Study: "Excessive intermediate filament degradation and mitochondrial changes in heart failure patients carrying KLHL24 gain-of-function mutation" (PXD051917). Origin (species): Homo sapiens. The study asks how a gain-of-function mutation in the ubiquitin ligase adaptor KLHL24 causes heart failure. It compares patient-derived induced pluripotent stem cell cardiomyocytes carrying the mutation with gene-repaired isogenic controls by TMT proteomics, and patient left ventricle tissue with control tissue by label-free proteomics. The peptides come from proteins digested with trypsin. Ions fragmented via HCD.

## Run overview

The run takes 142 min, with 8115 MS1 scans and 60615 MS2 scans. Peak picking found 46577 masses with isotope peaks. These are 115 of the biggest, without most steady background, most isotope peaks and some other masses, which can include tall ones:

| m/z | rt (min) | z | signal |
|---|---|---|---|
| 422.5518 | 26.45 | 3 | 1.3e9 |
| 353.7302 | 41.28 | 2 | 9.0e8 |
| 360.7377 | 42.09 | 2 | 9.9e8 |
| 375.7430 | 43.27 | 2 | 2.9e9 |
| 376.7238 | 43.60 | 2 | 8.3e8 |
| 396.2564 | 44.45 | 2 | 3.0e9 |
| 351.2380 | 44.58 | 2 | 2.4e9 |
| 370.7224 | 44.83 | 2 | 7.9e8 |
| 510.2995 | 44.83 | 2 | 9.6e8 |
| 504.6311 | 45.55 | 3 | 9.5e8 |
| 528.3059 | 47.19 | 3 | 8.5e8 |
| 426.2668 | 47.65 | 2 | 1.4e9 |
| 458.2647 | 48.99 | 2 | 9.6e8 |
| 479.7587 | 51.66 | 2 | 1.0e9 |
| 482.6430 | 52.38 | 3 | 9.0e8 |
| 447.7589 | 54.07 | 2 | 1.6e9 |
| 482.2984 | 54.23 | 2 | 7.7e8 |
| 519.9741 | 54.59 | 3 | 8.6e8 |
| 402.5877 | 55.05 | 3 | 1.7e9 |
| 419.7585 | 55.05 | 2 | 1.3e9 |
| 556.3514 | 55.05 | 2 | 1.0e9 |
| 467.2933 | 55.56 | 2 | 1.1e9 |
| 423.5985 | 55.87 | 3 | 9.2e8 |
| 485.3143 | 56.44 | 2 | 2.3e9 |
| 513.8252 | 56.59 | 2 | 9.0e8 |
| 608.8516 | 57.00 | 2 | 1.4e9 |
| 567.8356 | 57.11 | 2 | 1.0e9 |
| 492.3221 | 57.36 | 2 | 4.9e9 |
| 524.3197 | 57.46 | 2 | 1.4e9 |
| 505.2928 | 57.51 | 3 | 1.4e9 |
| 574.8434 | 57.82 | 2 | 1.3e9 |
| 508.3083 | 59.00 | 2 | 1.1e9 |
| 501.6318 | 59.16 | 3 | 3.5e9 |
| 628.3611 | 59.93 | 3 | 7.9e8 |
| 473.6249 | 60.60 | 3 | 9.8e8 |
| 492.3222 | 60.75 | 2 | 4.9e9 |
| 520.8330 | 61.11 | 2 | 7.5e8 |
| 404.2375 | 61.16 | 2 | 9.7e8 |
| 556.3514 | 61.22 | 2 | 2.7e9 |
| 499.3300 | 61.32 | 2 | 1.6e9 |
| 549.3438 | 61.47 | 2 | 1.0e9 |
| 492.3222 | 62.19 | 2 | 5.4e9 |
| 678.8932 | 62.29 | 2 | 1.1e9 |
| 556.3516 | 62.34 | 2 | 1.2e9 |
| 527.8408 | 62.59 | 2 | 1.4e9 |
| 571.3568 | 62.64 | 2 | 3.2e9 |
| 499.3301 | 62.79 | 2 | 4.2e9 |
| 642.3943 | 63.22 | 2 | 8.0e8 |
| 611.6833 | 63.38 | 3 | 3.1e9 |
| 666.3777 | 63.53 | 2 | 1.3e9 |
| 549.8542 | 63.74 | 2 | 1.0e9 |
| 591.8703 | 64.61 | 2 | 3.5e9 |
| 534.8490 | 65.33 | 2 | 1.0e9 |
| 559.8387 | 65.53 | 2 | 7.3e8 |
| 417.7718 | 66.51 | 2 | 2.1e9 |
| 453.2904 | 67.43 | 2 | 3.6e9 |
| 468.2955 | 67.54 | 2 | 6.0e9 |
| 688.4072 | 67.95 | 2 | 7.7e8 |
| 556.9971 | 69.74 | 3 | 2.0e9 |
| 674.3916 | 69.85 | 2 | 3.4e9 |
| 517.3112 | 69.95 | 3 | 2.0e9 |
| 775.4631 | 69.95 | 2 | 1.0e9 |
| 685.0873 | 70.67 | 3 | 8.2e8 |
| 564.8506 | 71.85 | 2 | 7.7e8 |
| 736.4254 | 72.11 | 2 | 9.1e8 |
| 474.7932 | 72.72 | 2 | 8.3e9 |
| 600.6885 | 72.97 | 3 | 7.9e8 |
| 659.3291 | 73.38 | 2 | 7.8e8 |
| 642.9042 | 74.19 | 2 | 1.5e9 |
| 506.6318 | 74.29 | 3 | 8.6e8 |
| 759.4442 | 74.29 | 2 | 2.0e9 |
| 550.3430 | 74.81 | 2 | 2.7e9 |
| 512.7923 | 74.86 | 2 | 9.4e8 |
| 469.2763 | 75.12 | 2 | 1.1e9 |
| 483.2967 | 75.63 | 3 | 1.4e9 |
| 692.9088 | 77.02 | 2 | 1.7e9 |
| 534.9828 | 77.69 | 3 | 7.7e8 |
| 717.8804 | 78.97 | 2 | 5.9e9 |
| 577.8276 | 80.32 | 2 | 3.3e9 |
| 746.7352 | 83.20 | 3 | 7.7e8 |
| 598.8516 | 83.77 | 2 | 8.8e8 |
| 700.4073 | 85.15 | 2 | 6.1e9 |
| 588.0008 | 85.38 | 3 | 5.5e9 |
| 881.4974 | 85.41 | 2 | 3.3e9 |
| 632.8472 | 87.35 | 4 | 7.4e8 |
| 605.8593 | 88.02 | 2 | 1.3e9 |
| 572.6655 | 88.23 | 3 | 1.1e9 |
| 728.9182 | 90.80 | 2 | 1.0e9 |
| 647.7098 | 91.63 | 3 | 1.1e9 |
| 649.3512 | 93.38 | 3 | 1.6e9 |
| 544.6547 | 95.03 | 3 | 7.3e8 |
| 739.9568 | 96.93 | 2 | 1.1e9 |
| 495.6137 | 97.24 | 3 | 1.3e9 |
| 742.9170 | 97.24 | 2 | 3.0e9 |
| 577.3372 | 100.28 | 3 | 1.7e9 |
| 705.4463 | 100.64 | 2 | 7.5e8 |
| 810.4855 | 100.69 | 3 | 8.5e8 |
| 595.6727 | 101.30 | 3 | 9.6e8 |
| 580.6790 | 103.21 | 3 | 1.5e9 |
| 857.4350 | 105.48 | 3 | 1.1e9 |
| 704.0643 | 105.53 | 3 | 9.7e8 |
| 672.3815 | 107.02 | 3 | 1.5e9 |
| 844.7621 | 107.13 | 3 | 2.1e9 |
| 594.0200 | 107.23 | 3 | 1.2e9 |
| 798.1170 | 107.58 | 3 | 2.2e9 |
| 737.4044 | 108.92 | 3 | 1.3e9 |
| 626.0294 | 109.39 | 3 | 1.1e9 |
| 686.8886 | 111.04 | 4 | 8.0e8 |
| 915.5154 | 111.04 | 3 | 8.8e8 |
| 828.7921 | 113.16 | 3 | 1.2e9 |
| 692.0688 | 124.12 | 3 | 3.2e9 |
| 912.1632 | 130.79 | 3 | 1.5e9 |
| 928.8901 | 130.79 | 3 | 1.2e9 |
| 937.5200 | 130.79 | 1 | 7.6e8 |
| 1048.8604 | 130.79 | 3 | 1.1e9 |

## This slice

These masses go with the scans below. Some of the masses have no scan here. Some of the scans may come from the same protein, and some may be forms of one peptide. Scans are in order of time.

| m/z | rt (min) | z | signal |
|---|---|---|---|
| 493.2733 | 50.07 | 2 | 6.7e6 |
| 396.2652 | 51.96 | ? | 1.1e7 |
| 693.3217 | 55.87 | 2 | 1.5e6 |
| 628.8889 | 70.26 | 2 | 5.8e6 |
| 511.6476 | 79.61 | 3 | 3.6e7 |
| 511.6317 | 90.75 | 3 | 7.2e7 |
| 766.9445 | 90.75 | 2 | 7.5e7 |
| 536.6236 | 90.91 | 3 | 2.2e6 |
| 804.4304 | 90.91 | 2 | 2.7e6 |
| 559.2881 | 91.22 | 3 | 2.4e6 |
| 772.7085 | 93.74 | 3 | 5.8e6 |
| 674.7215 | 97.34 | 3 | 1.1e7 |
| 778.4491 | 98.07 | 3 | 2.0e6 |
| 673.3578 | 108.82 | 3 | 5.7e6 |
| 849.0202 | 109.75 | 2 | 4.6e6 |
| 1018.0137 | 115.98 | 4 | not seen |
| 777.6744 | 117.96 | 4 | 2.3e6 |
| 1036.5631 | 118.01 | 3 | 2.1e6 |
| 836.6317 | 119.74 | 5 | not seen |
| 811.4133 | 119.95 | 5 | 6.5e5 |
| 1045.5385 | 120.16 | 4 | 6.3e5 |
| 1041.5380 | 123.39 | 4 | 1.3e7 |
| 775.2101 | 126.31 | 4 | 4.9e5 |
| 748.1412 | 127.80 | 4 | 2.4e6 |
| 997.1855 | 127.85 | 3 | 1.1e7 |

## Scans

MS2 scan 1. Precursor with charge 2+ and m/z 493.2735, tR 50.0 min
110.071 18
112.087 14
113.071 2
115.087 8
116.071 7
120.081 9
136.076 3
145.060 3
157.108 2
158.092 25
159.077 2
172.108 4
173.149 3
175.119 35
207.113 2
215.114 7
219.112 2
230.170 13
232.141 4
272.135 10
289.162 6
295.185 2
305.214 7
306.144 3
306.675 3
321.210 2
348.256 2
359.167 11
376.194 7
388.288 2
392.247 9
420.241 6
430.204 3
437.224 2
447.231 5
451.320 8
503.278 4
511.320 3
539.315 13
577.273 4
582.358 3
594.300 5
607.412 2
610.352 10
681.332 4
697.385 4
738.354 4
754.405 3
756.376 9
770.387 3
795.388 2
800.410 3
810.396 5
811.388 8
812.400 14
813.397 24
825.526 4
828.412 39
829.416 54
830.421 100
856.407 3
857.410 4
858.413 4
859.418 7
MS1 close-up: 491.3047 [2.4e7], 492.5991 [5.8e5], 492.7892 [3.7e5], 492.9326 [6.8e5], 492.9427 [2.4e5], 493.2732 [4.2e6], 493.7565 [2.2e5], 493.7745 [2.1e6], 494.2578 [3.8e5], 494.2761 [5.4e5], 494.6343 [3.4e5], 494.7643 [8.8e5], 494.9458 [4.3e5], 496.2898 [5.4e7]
Annotation: y1 +R 175.119, y2 +G 232.141, y3 +G 289.162, y4 +S 376.194, y5 +A 447.231, y6 +F 594.300, b1 +[TMTpro]-S 392.247, b2 +F 539.315, b3 +A 610.352, b4 +S 697.385, b5 +G 754.405, y1-H2O 157.108, y1-NH3 158.092, y2-NH3 215.114, y3-NH3 272.135, y4-NH3 359.167, y5-NH3 430.204, y6-NH3 577.273, a2 511.320, a3 582.358, internal FAS 306.144, immonium R-NH3 112.087, immonium F 120.081, tag ion 305.214
Putative peptide: [TMTpro]-SFASGGR
Estimated probability: 99%

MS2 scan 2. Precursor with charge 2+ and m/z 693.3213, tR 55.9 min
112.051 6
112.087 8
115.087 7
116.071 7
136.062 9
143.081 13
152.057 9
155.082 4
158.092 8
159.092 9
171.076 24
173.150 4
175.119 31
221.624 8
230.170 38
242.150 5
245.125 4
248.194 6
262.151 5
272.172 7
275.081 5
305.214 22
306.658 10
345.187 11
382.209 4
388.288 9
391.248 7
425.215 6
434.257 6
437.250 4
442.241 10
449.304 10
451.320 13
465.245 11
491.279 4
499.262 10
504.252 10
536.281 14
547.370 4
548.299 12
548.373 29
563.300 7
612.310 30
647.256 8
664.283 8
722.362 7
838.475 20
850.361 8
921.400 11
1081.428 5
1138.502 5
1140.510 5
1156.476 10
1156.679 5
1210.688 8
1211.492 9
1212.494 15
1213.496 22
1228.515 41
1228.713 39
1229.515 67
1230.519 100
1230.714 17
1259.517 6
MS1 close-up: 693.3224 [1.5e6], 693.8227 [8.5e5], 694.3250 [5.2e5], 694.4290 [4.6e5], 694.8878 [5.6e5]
Annotation: y1 +R 175.119, y2 +S 262.151, y5 +GGQ 504.252, y6 +C[Carbamidomethyl] 664.283, y7 +W 850.361, y8 +A 921.400, b1 +[TMTpro]-C[Carbamidomethyl] 465.245, b2 +A 536.281, b3 +W 722.362, y1-NH3 158.092, y2-NH3 245.125, y6-NH3 647.256, a1 437.250, immonium R-NH3 112.087, immonium W 159.092, tag ion 305.214
Putative peptide: [TMTpro]-C[Carbamidomethyl]AWC[Carbamidomethyl]GGQSR
Estimated probability: 99%

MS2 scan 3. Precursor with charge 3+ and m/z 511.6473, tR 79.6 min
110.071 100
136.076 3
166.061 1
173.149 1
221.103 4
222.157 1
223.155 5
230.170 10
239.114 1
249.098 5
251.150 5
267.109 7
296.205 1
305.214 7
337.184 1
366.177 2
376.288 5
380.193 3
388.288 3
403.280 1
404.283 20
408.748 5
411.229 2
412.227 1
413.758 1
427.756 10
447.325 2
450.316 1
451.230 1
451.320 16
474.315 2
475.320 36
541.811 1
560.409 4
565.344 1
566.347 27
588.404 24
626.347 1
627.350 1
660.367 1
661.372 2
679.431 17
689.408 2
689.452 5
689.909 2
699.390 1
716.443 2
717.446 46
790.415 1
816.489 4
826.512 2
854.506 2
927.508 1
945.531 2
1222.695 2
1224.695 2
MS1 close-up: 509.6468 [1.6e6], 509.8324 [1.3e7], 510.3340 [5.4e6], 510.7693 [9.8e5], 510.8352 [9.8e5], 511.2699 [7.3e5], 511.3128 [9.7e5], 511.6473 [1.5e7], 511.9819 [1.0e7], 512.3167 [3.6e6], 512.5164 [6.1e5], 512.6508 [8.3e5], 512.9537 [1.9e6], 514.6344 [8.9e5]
Annotation: y1 +K[TMTpro] 451.320, y2 +D 566.347, y3 +L 679.431, y4 +H 816.489, y4²⁺ 408.748, y5 +E 945.531, b1 +[TMTpro]-V 404.283, b2 +A 475.320, b3 +I 588.404, b4 +E 717.446, b5 +H 854.506, b5²⁺ 427.756, b7²⁺ +LD 541.811, a1 376.288, a2 447.325, a3 560.409, a4 689.452, a5 826.512, internal HL-CO 223.155, internal EH-CO 239.114, internal EH-H2O 249.098, internal HL 251.150, internal EH 267.109, internal HLD 366.177, internal IEH 380.193, internal AIEH 451.230, immonium H 110.071, tag ion 305.214
Putative peptide: [TMTpro]-VAIEHLDK[TMTpro]
Estimated probability: 99%

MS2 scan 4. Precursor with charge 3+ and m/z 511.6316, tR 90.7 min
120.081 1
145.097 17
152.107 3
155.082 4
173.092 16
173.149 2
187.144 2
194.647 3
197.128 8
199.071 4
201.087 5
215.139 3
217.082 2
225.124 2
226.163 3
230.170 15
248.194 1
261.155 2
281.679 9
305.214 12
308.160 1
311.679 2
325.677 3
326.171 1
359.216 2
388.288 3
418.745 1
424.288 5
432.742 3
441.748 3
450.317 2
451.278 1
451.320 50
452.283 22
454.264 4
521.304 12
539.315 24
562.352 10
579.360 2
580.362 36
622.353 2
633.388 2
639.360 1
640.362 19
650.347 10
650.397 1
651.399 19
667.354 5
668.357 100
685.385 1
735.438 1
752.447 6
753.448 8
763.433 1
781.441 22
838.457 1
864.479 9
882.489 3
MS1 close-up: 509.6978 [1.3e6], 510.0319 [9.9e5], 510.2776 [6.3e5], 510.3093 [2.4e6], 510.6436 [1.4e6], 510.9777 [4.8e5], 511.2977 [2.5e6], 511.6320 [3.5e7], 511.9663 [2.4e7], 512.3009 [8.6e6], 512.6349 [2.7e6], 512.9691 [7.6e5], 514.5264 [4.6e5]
Annotation: y1 +K[TMTpro] 451.320, y1²⁺ 226.163, y2 +E 580.362, y3 +A 651.399, y4 +T 752.447, b1 +[TMTpro]-F 452.283, b2 +S 539.315, b3 +E 668.357, b4 +L 781.441, b5 +T 882.489, y2-H2O 562.352, y2-H2O²⁺ 281.679, y3-H2O 633.388, b2-H2O 521.304, b3-H2O 650.347, b4-H2O 763.433, b5-H2O 864.479, a1 424.288, a3 640.362, a4 753.448, internal TA-CO 145.097, internal TA-H2O 155.082, internal TA 173.092, internal LT-CO 187.144, internal LT-H2O 197.128, internal SE-H2O 199.071, internal AE 201.087, internal LT 215.139, internal SE 217.082, immonium F 120.081, tag ion 305.214
Putative peptide: [TMTpro]-FSELTAEK[TMTpro]
Estimated probability: 99%

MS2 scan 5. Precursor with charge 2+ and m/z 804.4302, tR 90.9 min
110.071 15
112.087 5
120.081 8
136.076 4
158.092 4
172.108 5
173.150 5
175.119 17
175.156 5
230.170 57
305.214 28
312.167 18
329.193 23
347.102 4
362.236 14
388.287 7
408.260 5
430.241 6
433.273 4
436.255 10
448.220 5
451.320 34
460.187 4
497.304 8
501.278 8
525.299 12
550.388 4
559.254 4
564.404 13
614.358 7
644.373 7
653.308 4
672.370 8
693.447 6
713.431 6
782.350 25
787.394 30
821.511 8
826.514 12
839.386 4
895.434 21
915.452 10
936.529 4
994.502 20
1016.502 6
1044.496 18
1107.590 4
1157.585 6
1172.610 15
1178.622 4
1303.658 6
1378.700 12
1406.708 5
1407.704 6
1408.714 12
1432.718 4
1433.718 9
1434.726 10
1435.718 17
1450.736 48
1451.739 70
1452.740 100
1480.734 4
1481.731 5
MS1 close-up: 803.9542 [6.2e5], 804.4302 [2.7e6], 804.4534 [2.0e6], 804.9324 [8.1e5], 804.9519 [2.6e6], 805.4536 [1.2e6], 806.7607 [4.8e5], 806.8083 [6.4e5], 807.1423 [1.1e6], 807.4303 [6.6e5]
Annotation: y1 +R 175.119, y3 +PG 329.193, y4 +T 430.241, y5 +A 501.278, y6 +I 614.358, y7 +V 713.431, y8 +I 826.514, y11 +GC[Carbamidomethyl]E 1172.610, b1 +[TMTpro]-M 436.255, b3 +GC[Carbamidomethyl] 653.308, b4 +E 782.350, b5 +I 895.434, b6 +V 994.502, b7 +I 1107.590, b8 +A 1178.622, y1-NH3 158.092, y3-NH3 312.167, a1 408.260, internal GC[Carbamidomethyl]E 347.102, internal GC[Carbamidomethyl]EI 460.187, immonium R-NH3 112.087, tag ion 305.214
Putative peptide: [TMTpro]-MGC[Carbamidomethyl]EIVIATPGR
Estimated probability: 99%
Probable second peptide in the scan: [TMTpro]-GYFDQELK[TMTpro] (2+), giving y1 451.320, b2 525.299, y2 564.404, b3 672.370, y3 693.447, b4 787.394, y4 821.511, b5 915.452, y5 936.529, b6 1044.496, b7 1157.585

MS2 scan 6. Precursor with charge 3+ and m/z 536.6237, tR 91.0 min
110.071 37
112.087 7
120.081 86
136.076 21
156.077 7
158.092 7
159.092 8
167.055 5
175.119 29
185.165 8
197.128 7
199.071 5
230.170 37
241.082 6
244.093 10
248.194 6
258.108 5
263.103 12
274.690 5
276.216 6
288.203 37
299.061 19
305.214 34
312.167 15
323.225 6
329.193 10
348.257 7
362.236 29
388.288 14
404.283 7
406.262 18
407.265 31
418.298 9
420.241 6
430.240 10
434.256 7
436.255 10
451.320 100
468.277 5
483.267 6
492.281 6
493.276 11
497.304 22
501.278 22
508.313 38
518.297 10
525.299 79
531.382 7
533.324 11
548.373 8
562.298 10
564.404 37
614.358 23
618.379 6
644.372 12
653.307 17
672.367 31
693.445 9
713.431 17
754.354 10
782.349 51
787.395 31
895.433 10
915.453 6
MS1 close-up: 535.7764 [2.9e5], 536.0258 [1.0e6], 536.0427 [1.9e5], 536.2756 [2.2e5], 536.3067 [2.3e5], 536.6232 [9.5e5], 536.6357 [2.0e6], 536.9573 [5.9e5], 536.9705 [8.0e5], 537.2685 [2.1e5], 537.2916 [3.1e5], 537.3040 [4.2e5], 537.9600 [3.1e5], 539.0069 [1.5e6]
Same neutral mass as scan 5, in a different charge state and at about the same time. Shared peaks include that scan's b4, b5, y1, y3, y4, y5, y6 and y7.
Annotation: y1 +R 175.119, y3 +PG 329.193, y4 +T 430.240, y5 +A 501.278, y6 +I 614.358, y7 +V 713.431, b1 +[TMTpro]-M 436.255, b2 +G 493.276, b3 +C[Carbamidomethyl] 653.307, b4 +E 782.349, b5 +I 895.433, y1-NH3 158.092, y3-NH3 312.167, y5-H2O 483.267, a4 754.354, immonium R-NH3 112.087, tag ion 305.214
Putative peptide: [TMTpro]-MGC[Carbamidomethyl]EIVIATPGR
Estimated probability: 99%
Probable second peptide in the scan: [TMTpro]-GYFDQELK[TMTpro] (3+), giving y1 451.320, b2 525.299, y2 564.404, b3 672.367, y3 693.445, b4 787.395, b5 915.453

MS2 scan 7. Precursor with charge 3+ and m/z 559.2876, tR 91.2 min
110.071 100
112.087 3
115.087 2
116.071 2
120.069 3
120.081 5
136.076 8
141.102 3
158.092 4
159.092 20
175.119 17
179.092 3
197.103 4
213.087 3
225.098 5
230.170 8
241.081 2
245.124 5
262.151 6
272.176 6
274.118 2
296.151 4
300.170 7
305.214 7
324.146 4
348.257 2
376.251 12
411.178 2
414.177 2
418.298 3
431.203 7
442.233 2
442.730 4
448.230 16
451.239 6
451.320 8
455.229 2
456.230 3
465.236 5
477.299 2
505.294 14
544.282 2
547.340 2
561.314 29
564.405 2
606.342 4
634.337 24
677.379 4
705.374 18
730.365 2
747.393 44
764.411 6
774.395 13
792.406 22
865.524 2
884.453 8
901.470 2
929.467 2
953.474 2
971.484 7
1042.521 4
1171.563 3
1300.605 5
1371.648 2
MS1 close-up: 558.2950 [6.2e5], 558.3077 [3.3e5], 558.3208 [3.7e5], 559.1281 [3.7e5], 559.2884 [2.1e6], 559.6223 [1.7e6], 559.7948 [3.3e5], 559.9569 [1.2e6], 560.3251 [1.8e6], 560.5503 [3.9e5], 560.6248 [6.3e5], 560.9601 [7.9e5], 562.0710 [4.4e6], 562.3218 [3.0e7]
Annotation: y1 +R 175.119, y2 +S 262.151, y3 +W 448.230, y4 +L 561.314, y5 +W 747.393, y6 +H 884.453, y6²⁺ 442.730, y7 +S 971.484, y8 +A 1042.521, y9 +E 1171.563, y10 +E 1300.605, b1 +[TMTpro]-A 376.251, b2 +E 505.294, b3 +E 634.337, b4 +A 705.374, b5 +S 792.406, b6 +H 929.467, b6²⁺ 465.236, y1-NH3 158.092, y2-NH3 245.124, y3-NH3 431.203, y5-NH3 730.365, y7-H2O 953.474, b5-H2O 774.395, b6-H2O²⁺ 456.230, a1 348.257, a2 477.299, a3 606.342, a4 677.379, a5 764.411, a6 901.470, internal SH-CO 197.103, internal SH 225.098, internal WL-CO 272.176, internal WS 274.118, internal HW-CO 296.151, internal WL 300.170, internal HW 324.146, internal SHW 411.178, immonium H 110.071, immonium R-NH3 112.087, immonium W 159.092, tag ion 305.214
Putative peptide: [TMTpro]-AEEASHWLWSR
Estimated probability: 99%

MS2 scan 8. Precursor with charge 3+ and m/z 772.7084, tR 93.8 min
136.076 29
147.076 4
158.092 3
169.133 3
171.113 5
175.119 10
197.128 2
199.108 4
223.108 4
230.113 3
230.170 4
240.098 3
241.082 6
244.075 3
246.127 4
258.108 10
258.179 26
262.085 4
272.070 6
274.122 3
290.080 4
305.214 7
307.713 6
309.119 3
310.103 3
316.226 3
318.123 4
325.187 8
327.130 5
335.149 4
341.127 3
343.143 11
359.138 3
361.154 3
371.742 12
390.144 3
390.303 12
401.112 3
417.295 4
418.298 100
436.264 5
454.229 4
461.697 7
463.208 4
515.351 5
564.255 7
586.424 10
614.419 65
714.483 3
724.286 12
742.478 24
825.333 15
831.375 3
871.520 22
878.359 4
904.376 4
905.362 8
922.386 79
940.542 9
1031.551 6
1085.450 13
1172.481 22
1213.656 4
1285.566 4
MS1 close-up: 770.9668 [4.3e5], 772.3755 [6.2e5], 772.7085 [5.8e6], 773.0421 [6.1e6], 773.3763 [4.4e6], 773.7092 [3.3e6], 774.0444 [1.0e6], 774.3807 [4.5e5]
Annotation: y1 +R 175.119, y2 +C[Carbamidomethyl] 335.149, y3 +Q 463.208, y4 +T 564.255, y5 +C[Carbamidomethyl] 724.286, y6 +T 825.333, y7 +P 922.386, y7²⁺ 461.697, y8 +Y 1085.450, y9 +S 1172.481, y10 +L 1285.566, b1 +[TMTpro]-L 418.298, b2 +P 515.351, b3 +V 614.419, b4 +Q 742.478, b5 +E 871.520, b6 +C[Carbamidomethyl] 1031.551, y1-NH3 158.092, y2-NH3 318.123, y7-H2O 904.376, y7-NH3 905.362, b8-H2O 1213.656, a1 390.303, a3 586.424, a4 714.483, internal PV-CO 169.133, internal PT-CO 171.113, internal PV 197.128, internal PT 199.108, internal TQ 230.113, internal QE-H2O 240.098, internal TC[Carbamidomethyl]-H2O 244.075, internal C[Carbamidomethyl]L-CO 246.127, internal QE 258.108, internal TC[Carbamidomethyl] 262.085, internal EC[Carbamidomethyl]-H2O 272.070, internal C[Carbamidomethyl]L 274.122, internal EC[Carbamidomethyl] 290.080, internal PVQ 325.187, internal PTC[Carbamidomethyl]-H2O 341.127, internal C[Carbamidomethyl]LS-H2O 343.143, internal PTC[Carbamidomethyl] 359.138, internal C[Carbamidomethyl]LS 361.154, internal C[Carbamidomethyl]TQ 390.144, internal PVQE 454.229, immonium Y 136.076, tag ion 305.214
Putative peptide: [TMTpro]-LPVQEC[Carbamidomethyl]LSYPTC[Carbamidomethyl]TQC[Carbamidomethyl]R
Estimated probability: 99%

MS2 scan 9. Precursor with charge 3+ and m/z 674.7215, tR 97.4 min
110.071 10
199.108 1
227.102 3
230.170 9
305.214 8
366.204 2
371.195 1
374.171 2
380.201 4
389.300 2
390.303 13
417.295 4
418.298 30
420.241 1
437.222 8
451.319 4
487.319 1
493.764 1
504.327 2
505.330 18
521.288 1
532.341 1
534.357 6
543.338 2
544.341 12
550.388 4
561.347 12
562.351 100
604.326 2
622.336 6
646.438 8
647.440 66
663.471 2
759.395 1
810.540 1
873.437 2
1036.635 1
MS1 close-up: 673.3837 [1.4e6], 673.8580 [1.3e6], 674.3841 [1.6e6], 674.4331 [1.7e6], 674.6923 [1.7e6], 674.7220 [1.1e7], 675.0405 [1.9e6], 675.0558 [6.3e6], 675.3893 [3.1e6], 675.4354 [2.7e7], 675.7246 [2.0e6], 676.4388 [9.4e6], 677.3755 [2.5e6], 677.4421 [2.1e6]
Annotation: y1 +K[TMTpro] 451.319, y2 +V 550.388, y3 +I 663.471, y4 +F 810.540, y6 +PE 1036.635, b1 +[TMTpro]-D 420.241, b2 +T 521.288, b3 +T 622.336, b4 +H 759.395, b4²⁺ 380.201, b5 +N 873.437, b5²⁺ 437.222, b6²⁺ +L 493.764, b3-H2O 604.326, b4-H2O²⁺ 371.195, immonium H 110.071, tag ion 305.214
Putative peptide: [TMTpro]-DTTHNLPEFIVK[TMTpro]
Estimated probability: 99%

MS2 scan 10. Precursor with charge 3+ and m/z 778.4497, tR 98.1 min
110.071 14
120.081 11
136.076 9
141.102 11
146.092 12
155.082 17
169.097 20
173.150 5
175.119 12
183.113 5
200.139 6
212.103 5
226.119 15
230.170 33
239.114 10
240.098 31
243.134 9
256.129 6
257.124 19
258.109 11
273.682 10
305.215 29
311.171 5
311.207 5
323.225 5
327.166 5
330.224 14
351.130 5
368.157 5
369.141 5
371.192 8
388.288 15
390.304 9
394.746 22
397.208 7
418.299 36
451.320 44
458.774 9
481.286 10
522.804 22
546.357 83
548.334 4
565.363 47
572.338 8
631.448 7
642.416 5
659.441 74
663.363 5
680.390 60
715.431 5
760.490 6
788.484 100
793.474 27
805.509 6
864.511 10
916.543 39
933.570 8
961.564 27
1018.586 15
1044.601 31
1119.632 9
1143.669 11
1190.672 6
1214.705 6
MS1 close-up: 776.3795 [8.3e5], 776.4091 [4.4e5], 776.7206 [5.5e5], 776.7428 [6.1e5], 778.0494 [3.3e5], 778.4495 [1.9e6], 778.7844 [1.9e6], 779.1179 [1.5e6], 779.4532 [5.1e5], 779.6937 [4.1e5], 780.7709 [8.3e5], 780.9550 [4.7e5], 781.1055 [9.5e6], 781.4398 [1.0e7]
Annotation: y1 +K[TMTpro] 451.320, y2 +N 565.363, y3 +D 680.390, y4 +L 793.474, y5 +A 864.511, y6 +P 961.564, y6²⁺ 481.286, y7 +G 1018.586, y8 +T 1119.632, y9 +A 1190.672, b1 +[TMTpro]-L 418.299, b2 +Q 546.357, b3 +L 659.441, b4 +E 788.484, b5 +Q 916.543, b6 +Q 1044.601, b7 +V 1143.669, b8 +A 1214.705, y2-NH3 548.334, y3-NH3 663.363, b3-NH3 642.416, a1 390.304, a3 631.448, a4 760.490, internal PA-CO 141.102, internal GP 155.082, internal PA 169.097, internal GPA 226.119, internal EQ-H2O 240.098, internal LE 243.134, internal TGP 256.129, internal QQ 257.124, internal EQ 258.109, internal ATGP 327.166, internal QLE 371.192, internal PALD 397.208, tag ion 305.215
Putative peptide: [TMTpro]-LQLEQQVATGPALDNK[TMTpro]
Estimated probability: 99%

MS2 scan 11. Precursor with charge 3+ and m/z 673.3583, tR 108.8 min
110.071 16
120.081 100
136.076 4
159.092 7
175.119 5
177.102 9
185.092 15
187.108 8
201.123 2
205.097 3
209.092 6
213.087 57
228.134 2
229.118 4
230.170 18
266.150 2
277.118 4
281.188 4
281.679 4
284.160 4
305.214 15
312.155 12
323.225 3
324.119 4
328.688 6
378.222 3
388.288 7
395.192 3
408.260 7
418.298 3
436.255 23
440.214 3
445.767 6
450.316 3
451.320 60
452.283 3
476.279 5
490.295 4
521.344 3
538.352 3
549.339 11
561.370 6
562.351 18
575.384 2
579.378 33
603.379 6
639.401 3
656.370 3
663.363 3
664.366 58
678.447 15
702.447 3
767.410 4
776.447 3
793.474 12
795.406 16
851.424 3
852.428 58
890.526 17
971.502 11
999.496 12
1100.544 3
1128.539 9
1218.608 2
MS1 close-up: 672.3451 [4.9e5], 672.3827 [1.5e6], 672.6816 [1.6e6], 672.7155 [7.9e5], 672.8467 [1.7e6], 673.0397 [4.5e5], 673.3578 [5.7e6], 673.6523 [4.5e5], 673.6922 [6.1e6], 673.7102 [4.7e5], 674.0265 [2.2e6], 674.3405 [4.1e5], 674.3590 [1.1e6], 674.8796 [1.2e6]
Annotation: y1 +K[TMTpro] 451.320, y2 +Q 579.378, y3 +V 678.447, y4 +D 793.474, y5 +P 890.526, y5²⁺ 445.767, b1 +[TMTpro]-M 436.255, b2 +I 549.339, b3 +D 664.366, b4 +M 795.406, b5 +G 852.428, b6 +F 999.496, b7 +E 1128.539, y2-H2O 561.370, y2-NH3 562.351, y2-NH3²⁺ 281.679, y4-NH3 776.447, a1 408.260, a2 521.344, a4 767.410, a6 971.502, a7 1100.544, internal GF-CO 177.102, internal PD-CO 185.092, internal ID-CO 201.123, internal GF 205.097, internal PD 213.087, internal VQ 228.134, internal ID 229.118, internal FE 277.118, internal PDV 312.155, internal PDVQ 440.214, immonium F 120.081, tag ion 305.214
Putative peptide: [TMTpro]-MIDMGFEPDVQK[TMTpro]
Estimated probability: 99%

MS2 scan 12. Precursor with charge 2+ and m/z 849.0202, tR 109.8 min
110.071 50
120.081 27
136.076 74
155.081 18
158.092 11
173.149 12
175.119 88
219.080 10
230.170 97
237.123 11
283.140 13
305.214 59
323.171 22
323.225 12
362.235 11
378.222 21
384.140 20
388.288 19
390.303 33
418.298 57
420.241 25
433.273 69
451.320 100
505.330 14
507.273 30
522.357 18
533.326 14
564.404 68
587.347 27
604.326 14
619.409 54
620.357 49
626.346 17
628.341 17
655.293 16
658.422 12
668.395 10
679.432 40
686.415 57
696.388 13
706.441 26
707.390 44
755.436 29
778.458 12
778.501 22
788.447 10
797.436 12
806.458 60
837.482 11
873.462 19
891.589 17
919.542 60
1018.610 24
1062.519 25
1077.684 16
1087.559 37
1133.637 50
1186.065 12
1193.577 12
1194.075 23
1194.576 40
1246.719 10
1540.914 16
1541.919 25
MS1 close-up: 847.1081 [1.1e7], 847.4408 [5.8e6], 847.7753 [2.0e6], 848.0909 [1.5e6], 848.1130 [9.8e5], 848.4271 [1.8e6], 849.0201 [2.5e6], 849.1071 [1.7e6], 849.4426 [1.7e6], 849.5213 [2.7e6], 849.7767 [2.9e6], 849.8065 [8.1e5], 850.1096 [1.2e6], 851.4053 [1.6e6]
Annotation: y1 +K[TMTpro] 451.320, y2 +I 564.404, y3 +D 679.432, y4 +V 778.501, y5 +L 891.589, y7 +SV 1077.684, b1 +[TMTpro]-I 418.298, b2 +S 505.330, b3 +D 620.357, b4 +S 707.390, b5 +V 806.458, b6 +L 919.542, b7 +V 1018.610, b8 +D 1133.637, b9 +I 1246.719, b5-H2O 788.447, a1 390.303, a5 778.458, tag ion 305.214
Putative peptide: [TMTpro]-ISDSVLVDIK[TMTpro]
Estimated probability: 99%

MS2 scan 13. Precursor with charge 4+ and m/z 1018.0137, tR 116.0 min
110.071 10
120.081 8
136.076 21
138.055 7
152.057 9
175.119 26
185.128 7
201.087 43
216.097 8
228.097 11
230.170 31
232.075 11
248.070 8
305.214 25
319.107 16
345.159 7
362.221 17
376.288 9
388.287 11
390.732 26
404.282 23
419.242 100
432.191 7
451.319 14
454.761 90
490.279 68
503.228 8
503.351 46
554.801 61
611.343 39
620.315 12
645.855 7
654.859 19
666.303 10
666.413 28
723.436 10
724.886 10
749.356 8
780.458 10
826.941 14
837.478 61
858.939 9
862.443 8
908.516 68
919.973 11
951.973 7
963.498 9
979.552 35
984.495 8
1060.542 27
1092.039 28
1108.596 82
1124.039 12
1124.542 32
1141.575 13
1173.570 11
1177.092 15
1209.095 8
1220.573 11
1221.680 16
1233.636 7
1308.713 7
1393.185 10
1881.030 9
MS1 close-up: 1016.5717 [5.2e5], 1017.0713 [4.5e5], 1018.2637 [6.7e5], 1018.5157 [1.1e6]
Annotation: y1 +R 175.119, y9 1124.542, y11²⁺ +K[TMTpro]C[Carbamidomethyl] 858.939, y13²⁺ +AD 951.973, y16²⁺ +SQE 1124.039, y17²⁺ +V 1173.570, y18²⁺ +A 1209.095, b1 +[TMTpro]-V 404.282, b2 +V 503.351, b3 +Y 666.413, b4 +G 723.436, b5 +G 780.458, b6 +G 837.478, b7 +A 908.516, b8 +A 979.552, b9 +E 1108.596, b10 +I 1221.680, b11 +S 1308.713, y5-CH4SO 620.315, y6-CH4SO 749.356, y7-CH4SO 862.443, y9-CH4SO 1060.542, y10-CH4SO 1220.573, y11-CH4SO²⁺ 826.941, y13-CH4SO²⁺ 919.973, y16-CH4SO²⁺ 1092.039, y17-CH4SO²⁺ 1141.575, y18-CH4SO²⁺ 1177.092, a1 376.288, internal SC[Carbamidomethyl]A 319.107, internal C[Carbamidomethyl]AL 345.159, internal ISC[Carbamidomethyl]A 432.191, immonium Y 136.076, tag ion 305.214
Putative peptide: [TMTpro]-VVYGGGAAEISC[Carbamidomethyl]ALAVSQEADK[TMTpro]C[Carbamidomethyl]PTLEQYAM[Oxidation]R
Estimated probability: 99%

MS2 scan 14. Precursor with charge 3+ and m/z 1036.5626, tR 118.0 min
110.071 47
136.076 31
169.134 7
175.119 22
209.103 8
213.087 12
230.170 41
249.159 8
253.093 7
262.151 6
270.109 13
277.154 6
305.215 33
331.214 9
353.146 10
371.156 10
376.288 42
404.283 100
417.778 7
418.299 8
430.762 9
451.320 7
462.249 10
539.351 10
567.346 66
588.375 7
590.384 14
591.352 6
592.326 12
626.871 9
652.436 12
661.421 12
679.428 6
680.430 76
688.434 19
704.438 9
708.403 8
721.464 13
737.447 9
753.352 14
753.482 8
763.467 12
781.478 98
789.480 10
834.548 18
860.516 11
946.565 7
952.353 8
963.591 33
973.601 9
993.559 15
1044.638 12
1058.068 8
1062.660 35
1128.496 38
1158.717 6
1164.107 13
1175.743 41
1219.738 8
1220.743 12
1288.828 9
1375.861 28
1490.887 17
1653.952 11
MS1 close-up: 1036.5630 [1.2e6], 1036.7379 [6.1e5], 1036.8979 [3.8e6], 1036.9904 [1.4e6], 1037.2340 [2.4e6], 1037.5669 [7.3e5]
Annotation: y1 +R 175.119, y3 +NK[TMTpro] 721.464, y4 +I 834.548, y4²⁺ 417.778, y5 +E 963.591, y6 +V 1062.660, y7 +L 1175.743, y7²⁺ 588.375, y8 +I 1288.828, y9 +S 1375.861, y9²⁺ 688.434, y10 +D 1490.887, y11 +Y 1653.952, y16²⁺ 1058.068, y18²⁺ +PD 1164.107, b1 +[TMTpro]-V 404.283, b2 +Y 567.346, b3 +L 680.430, b4 +T 781.478, b6 +PD 993.559, y3-NH3 704.438, y5-NH3 946.565, y7-NH3 1158.717, y9-H2O²⁺ 679.428, b4-H2O 763.467, b5-H2O 860.516, a1 376.288, a2 539.351, a3 652.436, a4 753.482, internal PD 213.087, internal YL-CO 249.159, internal PDG 270.109, internal YL 277.154, internal TPDG 371.156, immonium Y 136.076, tag ion 305.215
Putative peptide: [TMTpro]-VYLTPDGTSSEYDSILVEINK[TMTpro]R
Estimated probability: 99%
Probable second peptide in the scan: [TMTpro]-ITAAQALAHAYFAQYHDPDDEPVADPYDQSFESR (4+), giving y2 262.151, b3 590.384, b4 661.421, y6 753.352, b5 789.480, b7 973.601, b8 1044.638, y9 1128.496

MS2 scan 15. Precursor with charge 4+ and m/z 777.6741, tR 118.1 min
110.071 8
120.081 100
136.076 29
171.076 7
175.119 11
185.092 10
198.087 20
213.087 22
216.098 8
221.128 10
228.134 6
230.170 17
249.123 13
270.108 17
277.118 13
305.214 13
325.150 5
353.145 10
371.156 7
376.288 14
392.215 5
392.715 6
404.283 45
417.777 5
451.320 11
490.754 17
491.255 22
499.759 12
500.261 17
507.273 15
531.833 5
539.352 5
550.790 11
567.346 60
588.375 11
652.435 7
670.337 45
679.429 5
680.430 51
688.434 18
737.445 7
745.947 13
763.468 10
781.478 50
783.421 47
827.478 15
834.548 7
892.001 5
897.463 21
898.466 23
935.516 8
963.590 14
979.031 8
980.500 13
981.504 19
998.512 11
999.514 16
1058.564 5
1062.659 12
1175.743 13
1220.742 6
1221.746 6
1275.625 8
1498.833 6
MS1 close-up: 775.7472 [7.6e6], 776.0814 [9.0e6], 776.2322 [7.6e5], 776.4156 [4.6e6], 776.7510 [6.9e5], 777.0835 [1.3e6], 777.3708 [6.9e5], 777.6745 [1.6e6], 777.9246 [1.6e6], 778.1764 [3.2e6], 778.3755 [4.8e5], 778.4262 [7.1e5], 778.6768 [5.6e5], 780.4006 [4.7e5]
Same neutral mass as scan 14, at another charge and at about the same time. Recurring here: that scan's y1, y4, y4²⁺, y5, y6, y7, y7²⁺ and y9²⁺.
Annotation: y1 +R 175.119, y4 +INK[TMTpro] 834.548, y4²⁺ 417.777, y5 +E 963.590, y6 +V 1062.659, y6²⁺ 531.833, y7 +L 1175.743, y7²⁺ 588.375, y9²⁺ +SI 688.434, y10²⁺ +D 745.947, y11²⁺ +Y 827.478, y12²⁺ +E 892.001, y13²⁺ +S 935.516, y14²⁺ +S 979.031, b1 +[TMTpro]-V 404.283, b2 +Y 567.346, b3 +L 680.430, b4 +T 781.478, y9-H2O²⁺ 679.429, b4-H2O 763.468, a1 376.288, a2 539.352, a3 652.435, internal PD-CO 185.092, internal PD 213.087, internal IN 228.134, internal PDG 270.108, internal TPDG 371.156, immonium Y 136.076, tag ion 305.214
Putative peptide: [TMTpro]-VYLTPDGTSSEYDSILVEINK[TMTpro]R
Estimated probability: 99%

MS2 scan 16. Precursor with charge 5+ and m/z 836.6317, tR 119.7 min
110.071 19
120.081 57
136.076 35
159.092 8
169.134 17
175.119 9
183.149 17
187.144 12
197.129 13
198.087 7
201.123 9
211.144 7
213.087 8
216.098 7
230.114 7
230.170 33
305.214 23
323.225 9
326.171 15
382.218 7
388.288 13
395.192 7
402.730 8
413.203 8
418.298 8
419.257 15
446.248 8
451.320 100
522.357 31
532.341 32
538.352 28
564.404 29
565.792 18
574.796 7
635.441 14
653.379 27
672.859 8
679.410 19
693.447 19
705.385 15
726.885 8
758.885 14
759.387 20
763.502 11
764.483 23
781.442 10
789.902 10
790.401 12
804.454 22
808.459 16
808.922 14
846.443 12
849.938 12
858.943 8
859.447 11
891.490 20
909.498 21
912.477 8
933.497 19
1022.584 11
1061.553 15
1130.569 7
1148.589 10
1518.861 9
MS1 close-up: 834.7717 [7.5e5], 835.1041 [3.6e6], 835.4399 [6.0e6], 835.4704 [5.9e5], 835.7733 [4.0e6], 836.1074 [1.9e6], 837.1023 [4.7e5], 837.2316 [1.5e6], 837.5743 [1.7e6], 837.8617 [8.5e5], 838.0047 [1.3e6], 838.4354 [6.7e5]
Annotation: y1 +K[TMTpro] 451.320, y2 +A 522.357, y3 +I 635.441, y4 +Q 763.502, y11²⁺ 789.902, y12²⁺ +L 846.443, b6²⁺ 672.859, b8²⁺ +GD 758.885, b10²⁺ +VT 858.943, b10-H2O²⁺ 849.938, internal GAT 230.114, immonium H 110.071, tag ion 305.214, b8²⁺ iso1 759.387, y11²⁺ iso1 790.401, b10²⁺ iso1 859.447
Putative peptide: [TMTpro]-M[Oxidation]MVDK[TMTpro]DGDVTVTNDGATILSMMDVDHQIAK[TMTpro]
Estimated probability: 50%
Next best: [TMTpro]-MM[Oxidation]VDK[TMTpro]DGDVTVTNDGATILSMMDVDHQIAK[TMTpro], 40%
The doubt is over which residue is modified.

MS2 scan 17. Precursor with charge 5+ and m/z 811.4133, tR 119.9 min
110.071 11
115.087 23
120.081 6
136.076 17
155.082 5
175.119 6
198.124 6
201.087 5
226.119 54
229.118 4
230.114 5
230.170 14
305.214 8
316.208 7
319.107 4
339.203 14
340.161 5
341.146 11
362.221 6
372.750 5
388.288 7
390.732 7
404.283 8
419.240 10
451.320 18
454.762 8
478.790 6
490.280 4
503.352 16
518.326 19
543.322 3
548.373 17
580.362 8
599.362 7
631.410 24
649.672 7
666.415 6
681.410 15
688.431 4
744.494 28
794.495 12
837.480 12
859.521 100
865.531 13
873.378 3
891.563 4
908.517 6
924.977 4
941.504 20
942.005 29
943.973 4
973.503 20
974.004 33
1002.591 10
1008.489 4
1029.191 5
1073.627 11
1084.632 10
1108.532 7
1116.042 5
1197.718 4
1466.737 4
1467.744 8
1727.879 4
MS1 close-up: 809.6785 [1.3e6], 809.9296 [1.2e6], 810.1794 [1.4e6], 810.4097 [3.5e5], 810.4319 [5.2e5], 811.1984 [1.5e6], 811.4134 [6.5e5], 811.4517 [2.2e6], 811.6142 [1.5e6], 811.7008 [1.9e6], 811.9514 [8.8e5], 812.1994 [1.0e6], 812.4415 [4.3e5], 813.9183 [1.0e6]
Compared with scan 13, the neutral mass is about 16.00 Da lighter. Recurring here: scan 13's b1, b2, b3, b6, b7 and y1. Shifted by that mass, divided by the ion's charge: scan 13's y13²⁺ to 943.973, y16²⁺ to 1116.042.
Annotation: y1 +R 175.119, y13²⁺ 943.973, y14²⁺ +E 1008.489, y16²⁺ +SQ 1116.042, b1 +[TMTpro]-V 404.283, b2 +V 503.352, b3 +Y 666.415, b6 +GGG 837.480, b7 +A 908.517, immonium Y 136.076, tag ion 305.214
Putative peptide: [TMTpro]-VVYGGGAAEISC[Carbamidomethyl]ALAVSQEADK[TMTpro]C[Carbamidomethyl]PTLEQYAMR
Estimated probability: 90%

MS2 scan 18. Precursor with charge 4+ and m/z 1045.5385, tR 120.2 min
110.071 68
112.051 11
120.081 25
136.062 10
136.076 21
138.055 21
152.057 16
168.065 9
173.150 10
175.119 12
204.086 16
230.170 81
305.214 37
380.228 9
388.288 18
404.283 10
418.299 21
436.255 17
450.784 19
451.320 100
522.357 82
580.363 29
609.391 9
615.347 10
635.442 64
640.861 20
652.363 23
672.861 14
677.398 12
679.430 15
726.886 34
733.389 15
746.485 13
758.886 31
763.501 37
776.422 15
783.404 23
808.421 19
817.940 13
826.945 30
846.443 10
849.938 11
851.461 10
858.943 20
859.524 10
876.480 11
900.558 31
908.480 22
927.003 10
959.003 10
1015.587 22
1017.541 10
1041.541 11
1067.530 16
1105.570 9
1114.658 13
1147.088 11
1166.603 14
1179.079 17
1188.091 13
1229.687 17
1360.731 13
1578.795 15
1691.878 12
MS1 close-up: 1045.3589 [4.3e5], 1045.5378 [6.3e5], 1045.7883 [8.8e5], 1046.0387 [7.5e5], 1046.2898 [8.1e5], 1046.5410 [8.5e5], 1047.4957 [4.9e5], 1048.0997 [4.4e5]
Annotation: y1 +K[TMTpro] 451.320, y2 +A 522.357, y3 +I 635.442, y4 +Q 763.501, y5 +H 900.558, y5²⁺ 450.784, y6 +D 1015.587, y7 +V 1114.658, y9 +MD 1360.731, y11 +SM 1578.795, y12 +L 1691.878, y12²⁺ 846.443, y16²⁺ 1017.541, y27³⁺ 1166.603, b1 +[TMTpro]-M 436.255, b5 1229.687, b5²⁺ 615.347, b6²⁺ +D 672.861, b8²⁺ +GD 758.886, b9²⁺ +V 808.421, b10²⁺ +T 858.943, b11²⁺ +V 908.480, b12²⁺ +T 959.003, b17²⁺ 1188.091, b4-CH4SO 733.389, b10-H2O²⁺ 849.938, b17-H2O²⁺ 1179.079, immonium H 110.071, tag ion 305.214
Putative peptide: [TMTpro]-MM[Oxidation]VDK[TMTpro]DGDVTVTNDGATILSMMDVDHQIAK[TMTpro]
Estimated probability: 85%
Next best: [TMTpro]-M[Oxidation]MVDK[TMTpro]DGDVTVTNDGATILSMMDVDHQIAK[TMTpro], 10%
The doubt is over which residue is modified.

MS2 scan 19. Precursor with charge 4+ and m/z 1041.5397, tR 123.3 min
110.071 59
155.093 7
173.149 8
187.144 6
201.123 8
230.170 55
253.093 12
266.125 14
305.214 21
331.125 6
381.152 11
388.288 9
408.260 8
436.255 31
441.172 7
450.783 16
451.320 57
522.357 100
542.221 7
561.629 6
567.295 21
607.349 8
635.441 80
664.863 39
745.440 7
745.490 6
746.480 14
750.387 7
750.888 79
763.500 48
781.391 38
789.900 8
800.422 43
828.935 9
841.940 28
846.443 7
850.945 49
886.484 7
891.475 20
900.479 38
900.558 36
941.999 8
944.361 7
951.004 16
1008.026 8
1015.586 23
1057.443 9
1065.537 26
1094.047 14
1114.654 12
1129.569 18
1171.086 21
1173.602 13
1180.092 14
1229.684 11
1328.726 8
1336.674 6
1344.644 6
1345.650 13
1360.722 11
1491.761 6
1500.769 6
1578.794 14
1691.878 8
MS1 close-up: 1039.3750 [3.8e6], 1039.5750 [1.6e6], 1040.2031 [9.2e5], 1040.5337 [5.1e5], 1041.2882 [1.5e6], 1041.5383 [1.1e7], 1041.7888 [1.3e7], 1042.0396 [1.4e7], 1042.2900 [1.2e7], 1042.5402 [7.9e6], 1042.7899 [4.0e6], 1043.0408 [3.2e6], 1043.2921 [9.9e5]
Compared with scan 18, this peptide measures about 16.00 Da lighter. Shared peaks include scan 18's y5, y5²⁺, y6, y7, y9, y11, y12 and y12²⁺. Shifted by that mass, divided by the ion's charge: scan 18's b5²⁺ to 607.349, b6²⁺ to 664.863, b8²⁺ to 750.888, b9²⁺ to 800.422, b10²⁺ to 850.945.
Annotation: y1 +K[TMTpro] 451.320, y2 +A 522.357, y3 +I 635.441, y4 +Q 763.500, y5 +H 900.558, y5²⁺ 450.783, y6 +D 1015.586, y7 +V 1114.654, y8 +D 1229.684, y9 +M 1360.722, y10 +M 1491.761, y11 +S 1578.794, y11²⁺ 789.900, y12 +L 1691.878, y12²⁺ 846.443, b1 +[TMTpro]-M 436.255, b2 +M 567.295, b4 +VD 781.391, b5²⁺ +K[TMTpro] 607.349, b6 +D 1328.726, b6²⁺ 664.863, b8 +GD 1500.769, b8²⁺ 750.888, b9²⁺ +V 800.422, b10²⁺ +T 850.945, b11²⁺ +V 900.479, b12²⁺ +T 951.004, b13²⁺ +N 1008.026, b14²⁺ +D 1065.537, b15²⁺ +G 1094.047, b16²⁺ +A 1129.569, b17²⁺ +T 1180.092, y4-H2O 745.490, y4-NH3 746.480, y19-H2O²⁺ 1173.602, b10-H2O²⁺ 841.940, b11-H2O²⁺ 891.475, b12-H2O²⁺ 941.999, b17-H2O²⁺ 1171.086, a1 408.260, internal VT 201.123, internal DH 253.093, internal HQ 266.125, internal TND 331.125, internal DHQ 381.152, immonium H 110.071, tag ion 305.214
Putative peptide: [TMTpro]-MMVDK[TMTpro]DGDVTVTNDGATILSMMDVDHQIAK[TMTpro]
Estimated probability: 99%

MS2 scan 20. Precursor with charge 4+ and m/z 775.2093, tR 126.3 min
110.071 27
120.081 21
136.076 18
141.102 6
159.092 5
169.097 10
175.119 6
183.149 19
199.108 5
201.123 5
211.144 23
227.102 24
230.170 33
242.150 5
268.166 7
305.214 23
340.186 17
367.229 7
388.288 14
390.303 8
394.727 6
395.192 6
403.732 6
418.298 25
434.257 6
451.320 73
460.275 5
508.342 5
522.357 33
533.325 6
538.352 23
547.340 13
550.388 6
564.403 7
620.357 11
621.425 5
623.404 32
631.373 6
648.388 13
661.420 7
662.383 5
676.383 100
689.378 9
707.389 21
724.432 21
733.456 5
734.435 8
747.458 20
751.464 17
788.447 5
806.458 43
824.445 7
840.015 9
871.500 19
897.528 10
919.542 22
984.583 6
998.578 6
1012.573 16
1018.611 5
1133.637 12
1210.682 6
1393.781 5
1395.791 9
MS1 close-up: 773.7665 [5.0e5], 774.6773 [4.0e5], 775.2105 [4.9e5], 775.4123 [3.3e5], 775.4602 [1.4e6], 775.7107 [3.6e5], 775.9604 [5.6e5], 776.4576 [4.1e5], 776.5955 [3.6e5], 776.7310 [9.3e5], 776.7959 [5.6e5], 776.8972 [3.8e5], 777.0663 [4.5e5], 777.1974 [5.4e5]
Against scan 12, this peptide measures about 1400.78 Da heavier. Recurring here: scan 12's b1, b3, b4, b5, b6, b7, b8 and y1.
Annotation: y1 +K[TMTpro] 451.320, y2 +A 522.357, y3 +T 623.404, y4 +Q 751.464, b1 +[TMTpro]-I 418.298, b3 +SD 620.357, b4 +S 707.389, b5 +V 806.458, b6 +L 919.542, b7 +V 1018.611, b8 +D 1133.637, b10²⁺ +IK[TMTpro] 840.015, b11²⁺ +D 897.528, b13²⁺ +TE 1012.573, y4-H2O 733.456, y4-NH3 734.435, y4-H2O²⁺ 367.229, b4-H2O 689.378, b5-H2O 788.447, a1 390.303, internal EPL 340.186, internal DIK[TMTpro] 661.420, tag ion 305.214
Putative peptide: [TMTpro]-ISDSVLVDIK[TMTpro]DTEPLIQTAK[TMTpro]
Estimated probability: 99%

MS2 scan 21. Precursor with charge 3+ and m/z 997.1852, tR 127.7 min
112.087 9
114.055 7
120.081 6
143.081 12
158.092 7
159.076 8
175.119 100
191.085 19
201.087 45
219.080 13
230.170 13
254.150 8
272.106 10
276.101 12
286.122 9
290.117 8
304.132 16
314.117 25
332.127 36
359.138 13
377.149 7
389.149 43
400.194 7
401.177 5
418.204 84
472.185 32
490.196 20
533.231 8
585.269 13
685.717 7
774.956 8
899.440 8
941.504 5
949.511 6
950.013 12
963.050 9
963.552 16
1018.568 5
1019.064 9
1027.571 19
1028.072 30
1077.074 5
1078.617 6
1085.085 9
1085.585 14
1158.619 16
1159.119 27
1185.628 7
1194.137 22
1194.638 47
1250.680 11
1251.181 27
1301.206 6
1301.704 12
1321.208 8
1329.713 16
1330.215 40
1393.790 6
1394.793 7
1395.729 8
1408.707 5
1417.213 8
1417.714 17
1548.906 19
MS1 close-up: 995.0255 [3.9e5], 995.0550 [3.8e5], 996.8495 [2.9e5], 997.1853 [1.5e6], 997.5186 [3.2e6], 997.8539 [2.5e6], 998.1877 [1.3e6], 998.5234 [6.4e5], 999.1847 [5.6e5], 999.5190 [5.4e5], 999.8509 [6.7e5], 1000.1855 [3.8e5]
Annotation: y1 +R 175.119, y3 +QD 418.204, y4 +D 533.231, y6 +IK[TMTpro] 1078.617, y10 1548.906, y10²⁺ 774.956, y13²⁺ +YGR 963.050, y14²⁺ +E 1027.571, y15²⁺ +D 1085.085, y16²⁺ +F 1158.619, y17²⁺ +A 1194.137, y18²⁺ +L 1250.680, y19²⁺ +T 1301.206, y20²⁺ +G 1329.713, b1 +[Acetyl]-A 114.055, b2 +S 201.087, b3 +M 332.127, b4 +G 389.149, b5 +T 490.196, y1-NH3 158.092, y3-H2O 400.194, y3-NH3 401.177, y14-H2O²⁺ 1018.568, y14-NH3²⁺ 1019.064, y17-NH3²⁺ 1185.628, y20-NH3²⁺ 1321.208, b3-H2O 314.117, b5-H2O 472.185, b6-H2O 585.269, a3 304.132, internal GT 159.076, internal SM-CO 191.085, internal SM 219.080, internal MGT-H2O 272.106, internal SMG 276.101, internal MGT 290.117, internal SMGT 377.149, immonium R-NH3 112.087, immonium F 120.081, y13²⁺ iso1 963.552, y14²⁺ iso1 1028.072, y15²⁺ iso1 1085.585, y16²⁺ iso1 1159.119, y17²⁺ iso1 1194.638, y18²⁺ iso1 1251.181, y19²⁺ iso1 1301.704, y20²⁺ iso1 1330.215
Putative peptide: [Acetyl]-ASMGTLAFDEYGRPFLIIK[TMTpro]DQDR
Estimated probability: 99%

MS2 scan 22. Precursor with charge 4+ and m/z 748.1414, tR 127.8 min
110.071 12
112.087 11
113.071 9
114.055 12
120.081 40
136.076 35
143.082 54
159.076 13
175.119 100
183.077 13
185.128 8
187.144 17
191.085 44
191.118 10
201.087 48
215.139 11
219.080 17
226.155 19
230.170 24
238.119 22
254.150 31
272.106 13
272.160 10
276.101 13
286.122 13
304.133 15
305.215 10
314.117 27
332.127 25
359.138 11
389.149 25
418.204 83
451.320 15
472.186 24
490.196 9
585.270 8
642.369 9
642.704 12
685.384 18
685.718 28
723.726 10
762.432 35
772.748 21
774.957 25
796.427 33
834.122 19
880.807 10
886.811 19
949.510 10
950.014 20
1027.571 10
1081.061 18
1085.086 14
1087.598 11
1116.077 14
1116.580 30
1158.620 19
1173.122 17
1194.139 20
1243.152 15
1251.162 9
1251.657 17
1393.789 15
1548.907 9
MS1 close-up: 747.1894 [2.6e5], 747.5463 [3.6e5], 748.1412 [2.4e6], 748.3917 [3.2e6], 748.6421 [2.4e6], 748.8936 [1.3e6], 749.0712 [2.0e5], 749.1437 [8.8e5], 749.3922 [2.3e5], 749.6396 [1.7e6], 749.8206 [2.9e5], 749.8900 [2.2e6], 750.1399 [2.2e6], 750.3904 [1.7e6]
Same neutral mass as scan 21, at another charge and at about the same time. The peaks in common include scan 21's y1, y3, y10, y10²⁺, y14²⁺, y15²⁺, y16²⁺ and y17²⁺.
Annotation: y1 +R 175.119, y3 +QD 418.204, y10 1548.907, y10²⁺ 774.957, y13³⁺ +YGR 642.369, y14²⁺ +E 1027.571, y14³⁺ 685.384, y15²⁺ +D 1085.086, y15³⁺ 723.726, y16²⁺ +F 1158.620, y16³⁺ 772.748, y17²⁺ +A 1194.139, y17³⁺ 796.427, y18³⁺ +L 834.122, y20³⁺ +GT 886.811, b1 +[Acetyl]-A 114.055, b2 +S 201.087, b3 +M 332.127, b4 +G 389.149, b5 +T 490.196, b2-H2O 183.077, b3-H2O 314.117, b5-H2O 472.186, b6-H2O 585.270, a3 304.133, internal GT 159.076, internal LA 185.128, internal TL-CO 187.144, internal SM-CO 191.085, internal TL 215.139, internal SM 219.080, internal GTL-H2O 254.150, internal GTL 272.160, internal SMG 276.101, immonium R-NH3 112.087, immonium F 120.081, immonium Y 136.076, tag ion 305.215, y13³⁺ iso1 642.704, y14³⁺ iso1 685.718
Putative peptide: [Acetyl]-ASMGTLAFDEYGRPFLIIK[TMTpro]DQDR
Estimated probability: 99%

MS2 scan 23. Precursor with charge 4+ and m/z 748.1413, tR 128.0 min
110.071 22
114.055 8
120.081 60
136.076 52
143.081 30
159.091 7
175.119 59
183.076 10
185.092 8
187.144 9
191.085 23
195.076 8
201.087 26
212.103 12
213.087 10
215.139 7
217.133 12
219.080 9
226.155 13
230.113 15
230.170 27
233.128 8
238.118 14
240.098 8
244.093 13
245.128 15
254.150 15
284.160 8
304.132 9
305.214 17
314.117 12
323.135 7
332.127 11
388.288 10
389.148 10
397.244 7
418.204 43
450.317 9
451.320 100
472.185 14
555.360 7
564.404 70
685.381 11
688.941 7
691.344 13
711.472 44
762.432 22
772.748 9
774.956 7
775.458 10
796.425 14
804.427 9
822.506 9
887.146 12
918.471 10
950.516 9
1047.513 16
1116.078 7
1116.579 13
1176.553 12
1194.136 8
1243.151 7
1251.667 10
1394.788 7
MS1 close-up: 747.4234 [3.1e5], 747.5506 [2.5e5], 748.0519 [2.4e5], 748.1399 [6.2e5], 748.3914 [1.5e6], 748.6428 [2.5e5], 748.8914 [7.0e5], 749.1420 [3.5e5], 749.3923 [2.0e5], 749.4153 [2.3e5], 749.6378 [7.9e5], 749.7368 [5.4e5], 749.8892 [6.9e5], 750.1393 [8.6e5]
Same precursor as scan 22 and at about the same time. Recurring here: scan 22's b4, y1, y3, y10²⁺, y14³⁺, y16³⁺, y17²⁺ and y17³⁺.
Annotation: y1 +R 175.119, y3 +QD 418.204, y10²⁺ 774.956, y14³⁺ 685.381, y16³⁺ +FD 772.748, y17²⁺ +A 1194.136, y17³⁺ 796.425, b1 +[Acetyl]-A 114.055, b2 +S 201.087, b3 +M 332.127, b4 +G 389.148, b2-H2O 183.076, b3-H2O 314.117, b5-H2O 472.185, a3 304.132, immonium F 120.081, immonium Y 136.076, tag ion 305.214, y10²⁺ iso1 775.458
Putative peptide: [Acetyl]-ASMGTLAFDEYGRPFLIIK[TMTpro]DQDR
Estimated probability: 90%

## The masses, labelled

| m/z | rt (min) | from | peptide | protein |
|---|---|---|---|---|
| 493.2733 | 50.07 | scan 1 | [TMTpro]-SFASGGR | PLXNB2 |
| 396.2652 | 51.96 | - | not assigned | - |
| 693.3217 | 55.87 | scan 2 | [TMTpro]-C[Carbamidomethyl]AWC[Carbamidomethyl]GGQSR | PLXNB2 |
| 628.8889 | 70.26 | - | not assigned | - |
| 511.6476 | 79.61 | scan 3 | [TMTpro]-VAIEHLDK[TMTpro] | CCT5 |
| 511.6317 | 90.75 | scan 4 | [TMTpro]-FSELTAEK[TMTpro] | CCT5 |
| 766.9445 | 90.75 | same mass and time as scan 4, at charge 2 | [TMTpro]-FSELTAEK[TMTpro] | CCT5 |
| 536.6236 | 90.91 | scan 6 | [TMTpro]-MGC[Carbamidomethyl]EIVIATPGR | DDX23 |
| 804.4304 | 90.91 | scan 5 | [TMTpro]-MGC[Carbamidomethyl]EIVIATPGR | DDX23 |
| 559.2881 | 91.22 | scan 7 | [TMTpro]-AEEASHWLWSR | PLXNB2 |
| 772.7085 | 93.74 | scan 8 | [TMTpro]-LPVQEC[Carbamidomethyl]LSYPTC[Carbamidomethyl]TQC[Carbamidomethyl]R | PLXNB2 |
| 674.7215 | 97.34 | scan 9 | [TMTpro]-DTTHNLPEFIVK[TMTpro] | PLXNB2 |
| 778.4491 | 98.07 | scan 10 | [TMTpro]-LQLEQQVATGPALDNK[TMTpro] | PLXNB2 |
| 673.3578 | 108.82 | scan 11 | [TMTpro]-MIDMGFEPDVQK[TMTpro] | DDX23 |
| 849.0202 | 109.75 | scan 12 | [TMTpro]-ISDSVLVDIK[TMTpro] | CCT5 |
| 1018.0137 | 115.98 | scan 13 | [TMTpro]-VVYGGGAAEISC[Carbamidomethyl]ALAVSQEADK[TMTpro]C[Carbamidomethyl]PTLEQYAM[Oxidation]R | CCT5 |
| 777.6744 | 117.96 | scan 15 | [TMTpro]-VYLTPDGTSSEYDSILVEINK[TMTpro]R | PLXNB2 |
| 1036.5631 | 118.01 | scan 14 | [TMTpro]-VYLTPDGTSSEYDSILVEINK[TMTpro]R | PLXNB2 |
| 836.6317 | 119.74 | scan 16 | [TMTpro]-M[Oxidation]MVDK[TMTpro]DGDVTVTNDGATILSMMDVDHQIAK[TMTpro] (site uncertain) | CCT5 |
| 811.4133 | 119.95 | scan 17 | [TMTpro]-VVYGGGAAEISC[Carbamidomethyl]ALAVSQEADK[TMTpro]C[Carbamidomethyl]PTLEQYAMR | CCT5 |
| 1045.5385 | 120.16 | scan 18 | [TMTpro]-MM[Oxidation]VDK[TMTpro]DGDVTVTNDGATILSMMDVDHQIAK[TMTpro] (site uncertain) | CCT5 |
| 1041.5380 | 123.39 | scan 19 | [TMTpro]-MMVDK[TMTpro]DGDVTVTNDGATILSMMDVDHQIAK[TMTpro] | CCT5 |
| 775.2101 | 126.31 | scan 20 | [TMTpro]-ISDSVLVDIK[TMTpro]DTEPLIQTAK[TMTpro] | CCT5 |
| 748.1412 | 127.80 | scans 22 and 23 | [Acetyl]-ASMGTLAFDEYGRPFLIIK[TMTpro]DQDR | CCT5 |
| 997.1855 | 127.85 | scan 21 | [Acetyl]-ASMGTLAFDEYGRPFLIIK[TMTpro]DQDR | CCT5 |

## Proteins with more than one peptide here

- Scans 1, 2, 7, 8, 9, 10, 14 and 15: 7 peptides of Plexin-B2 (PLXNB2, O15031). These scans cover residues 61-76, 418-439, 464-479, 504-514, 779-787, 993-999 and 1165-1176 of its 1838 residues.
- Scans 3, 4, 12, 13, 16, 17, 18, 19, 20, 21, 22 and 23: 7 peptides of T-complex protein 1 subunit epsilon (CCT5, P48643). These scans cover residues 2-24, 60-89, 143-170, 345-352 and 418-449 of its 541 residues.
- Scans 5, 6 and 11: 2 peptides of Probable ATP-dependent RNA helicase DDX23 (DDX23, Q9BUQ8). These scans cover residues 517-528 and 554-565 of its 820 residues.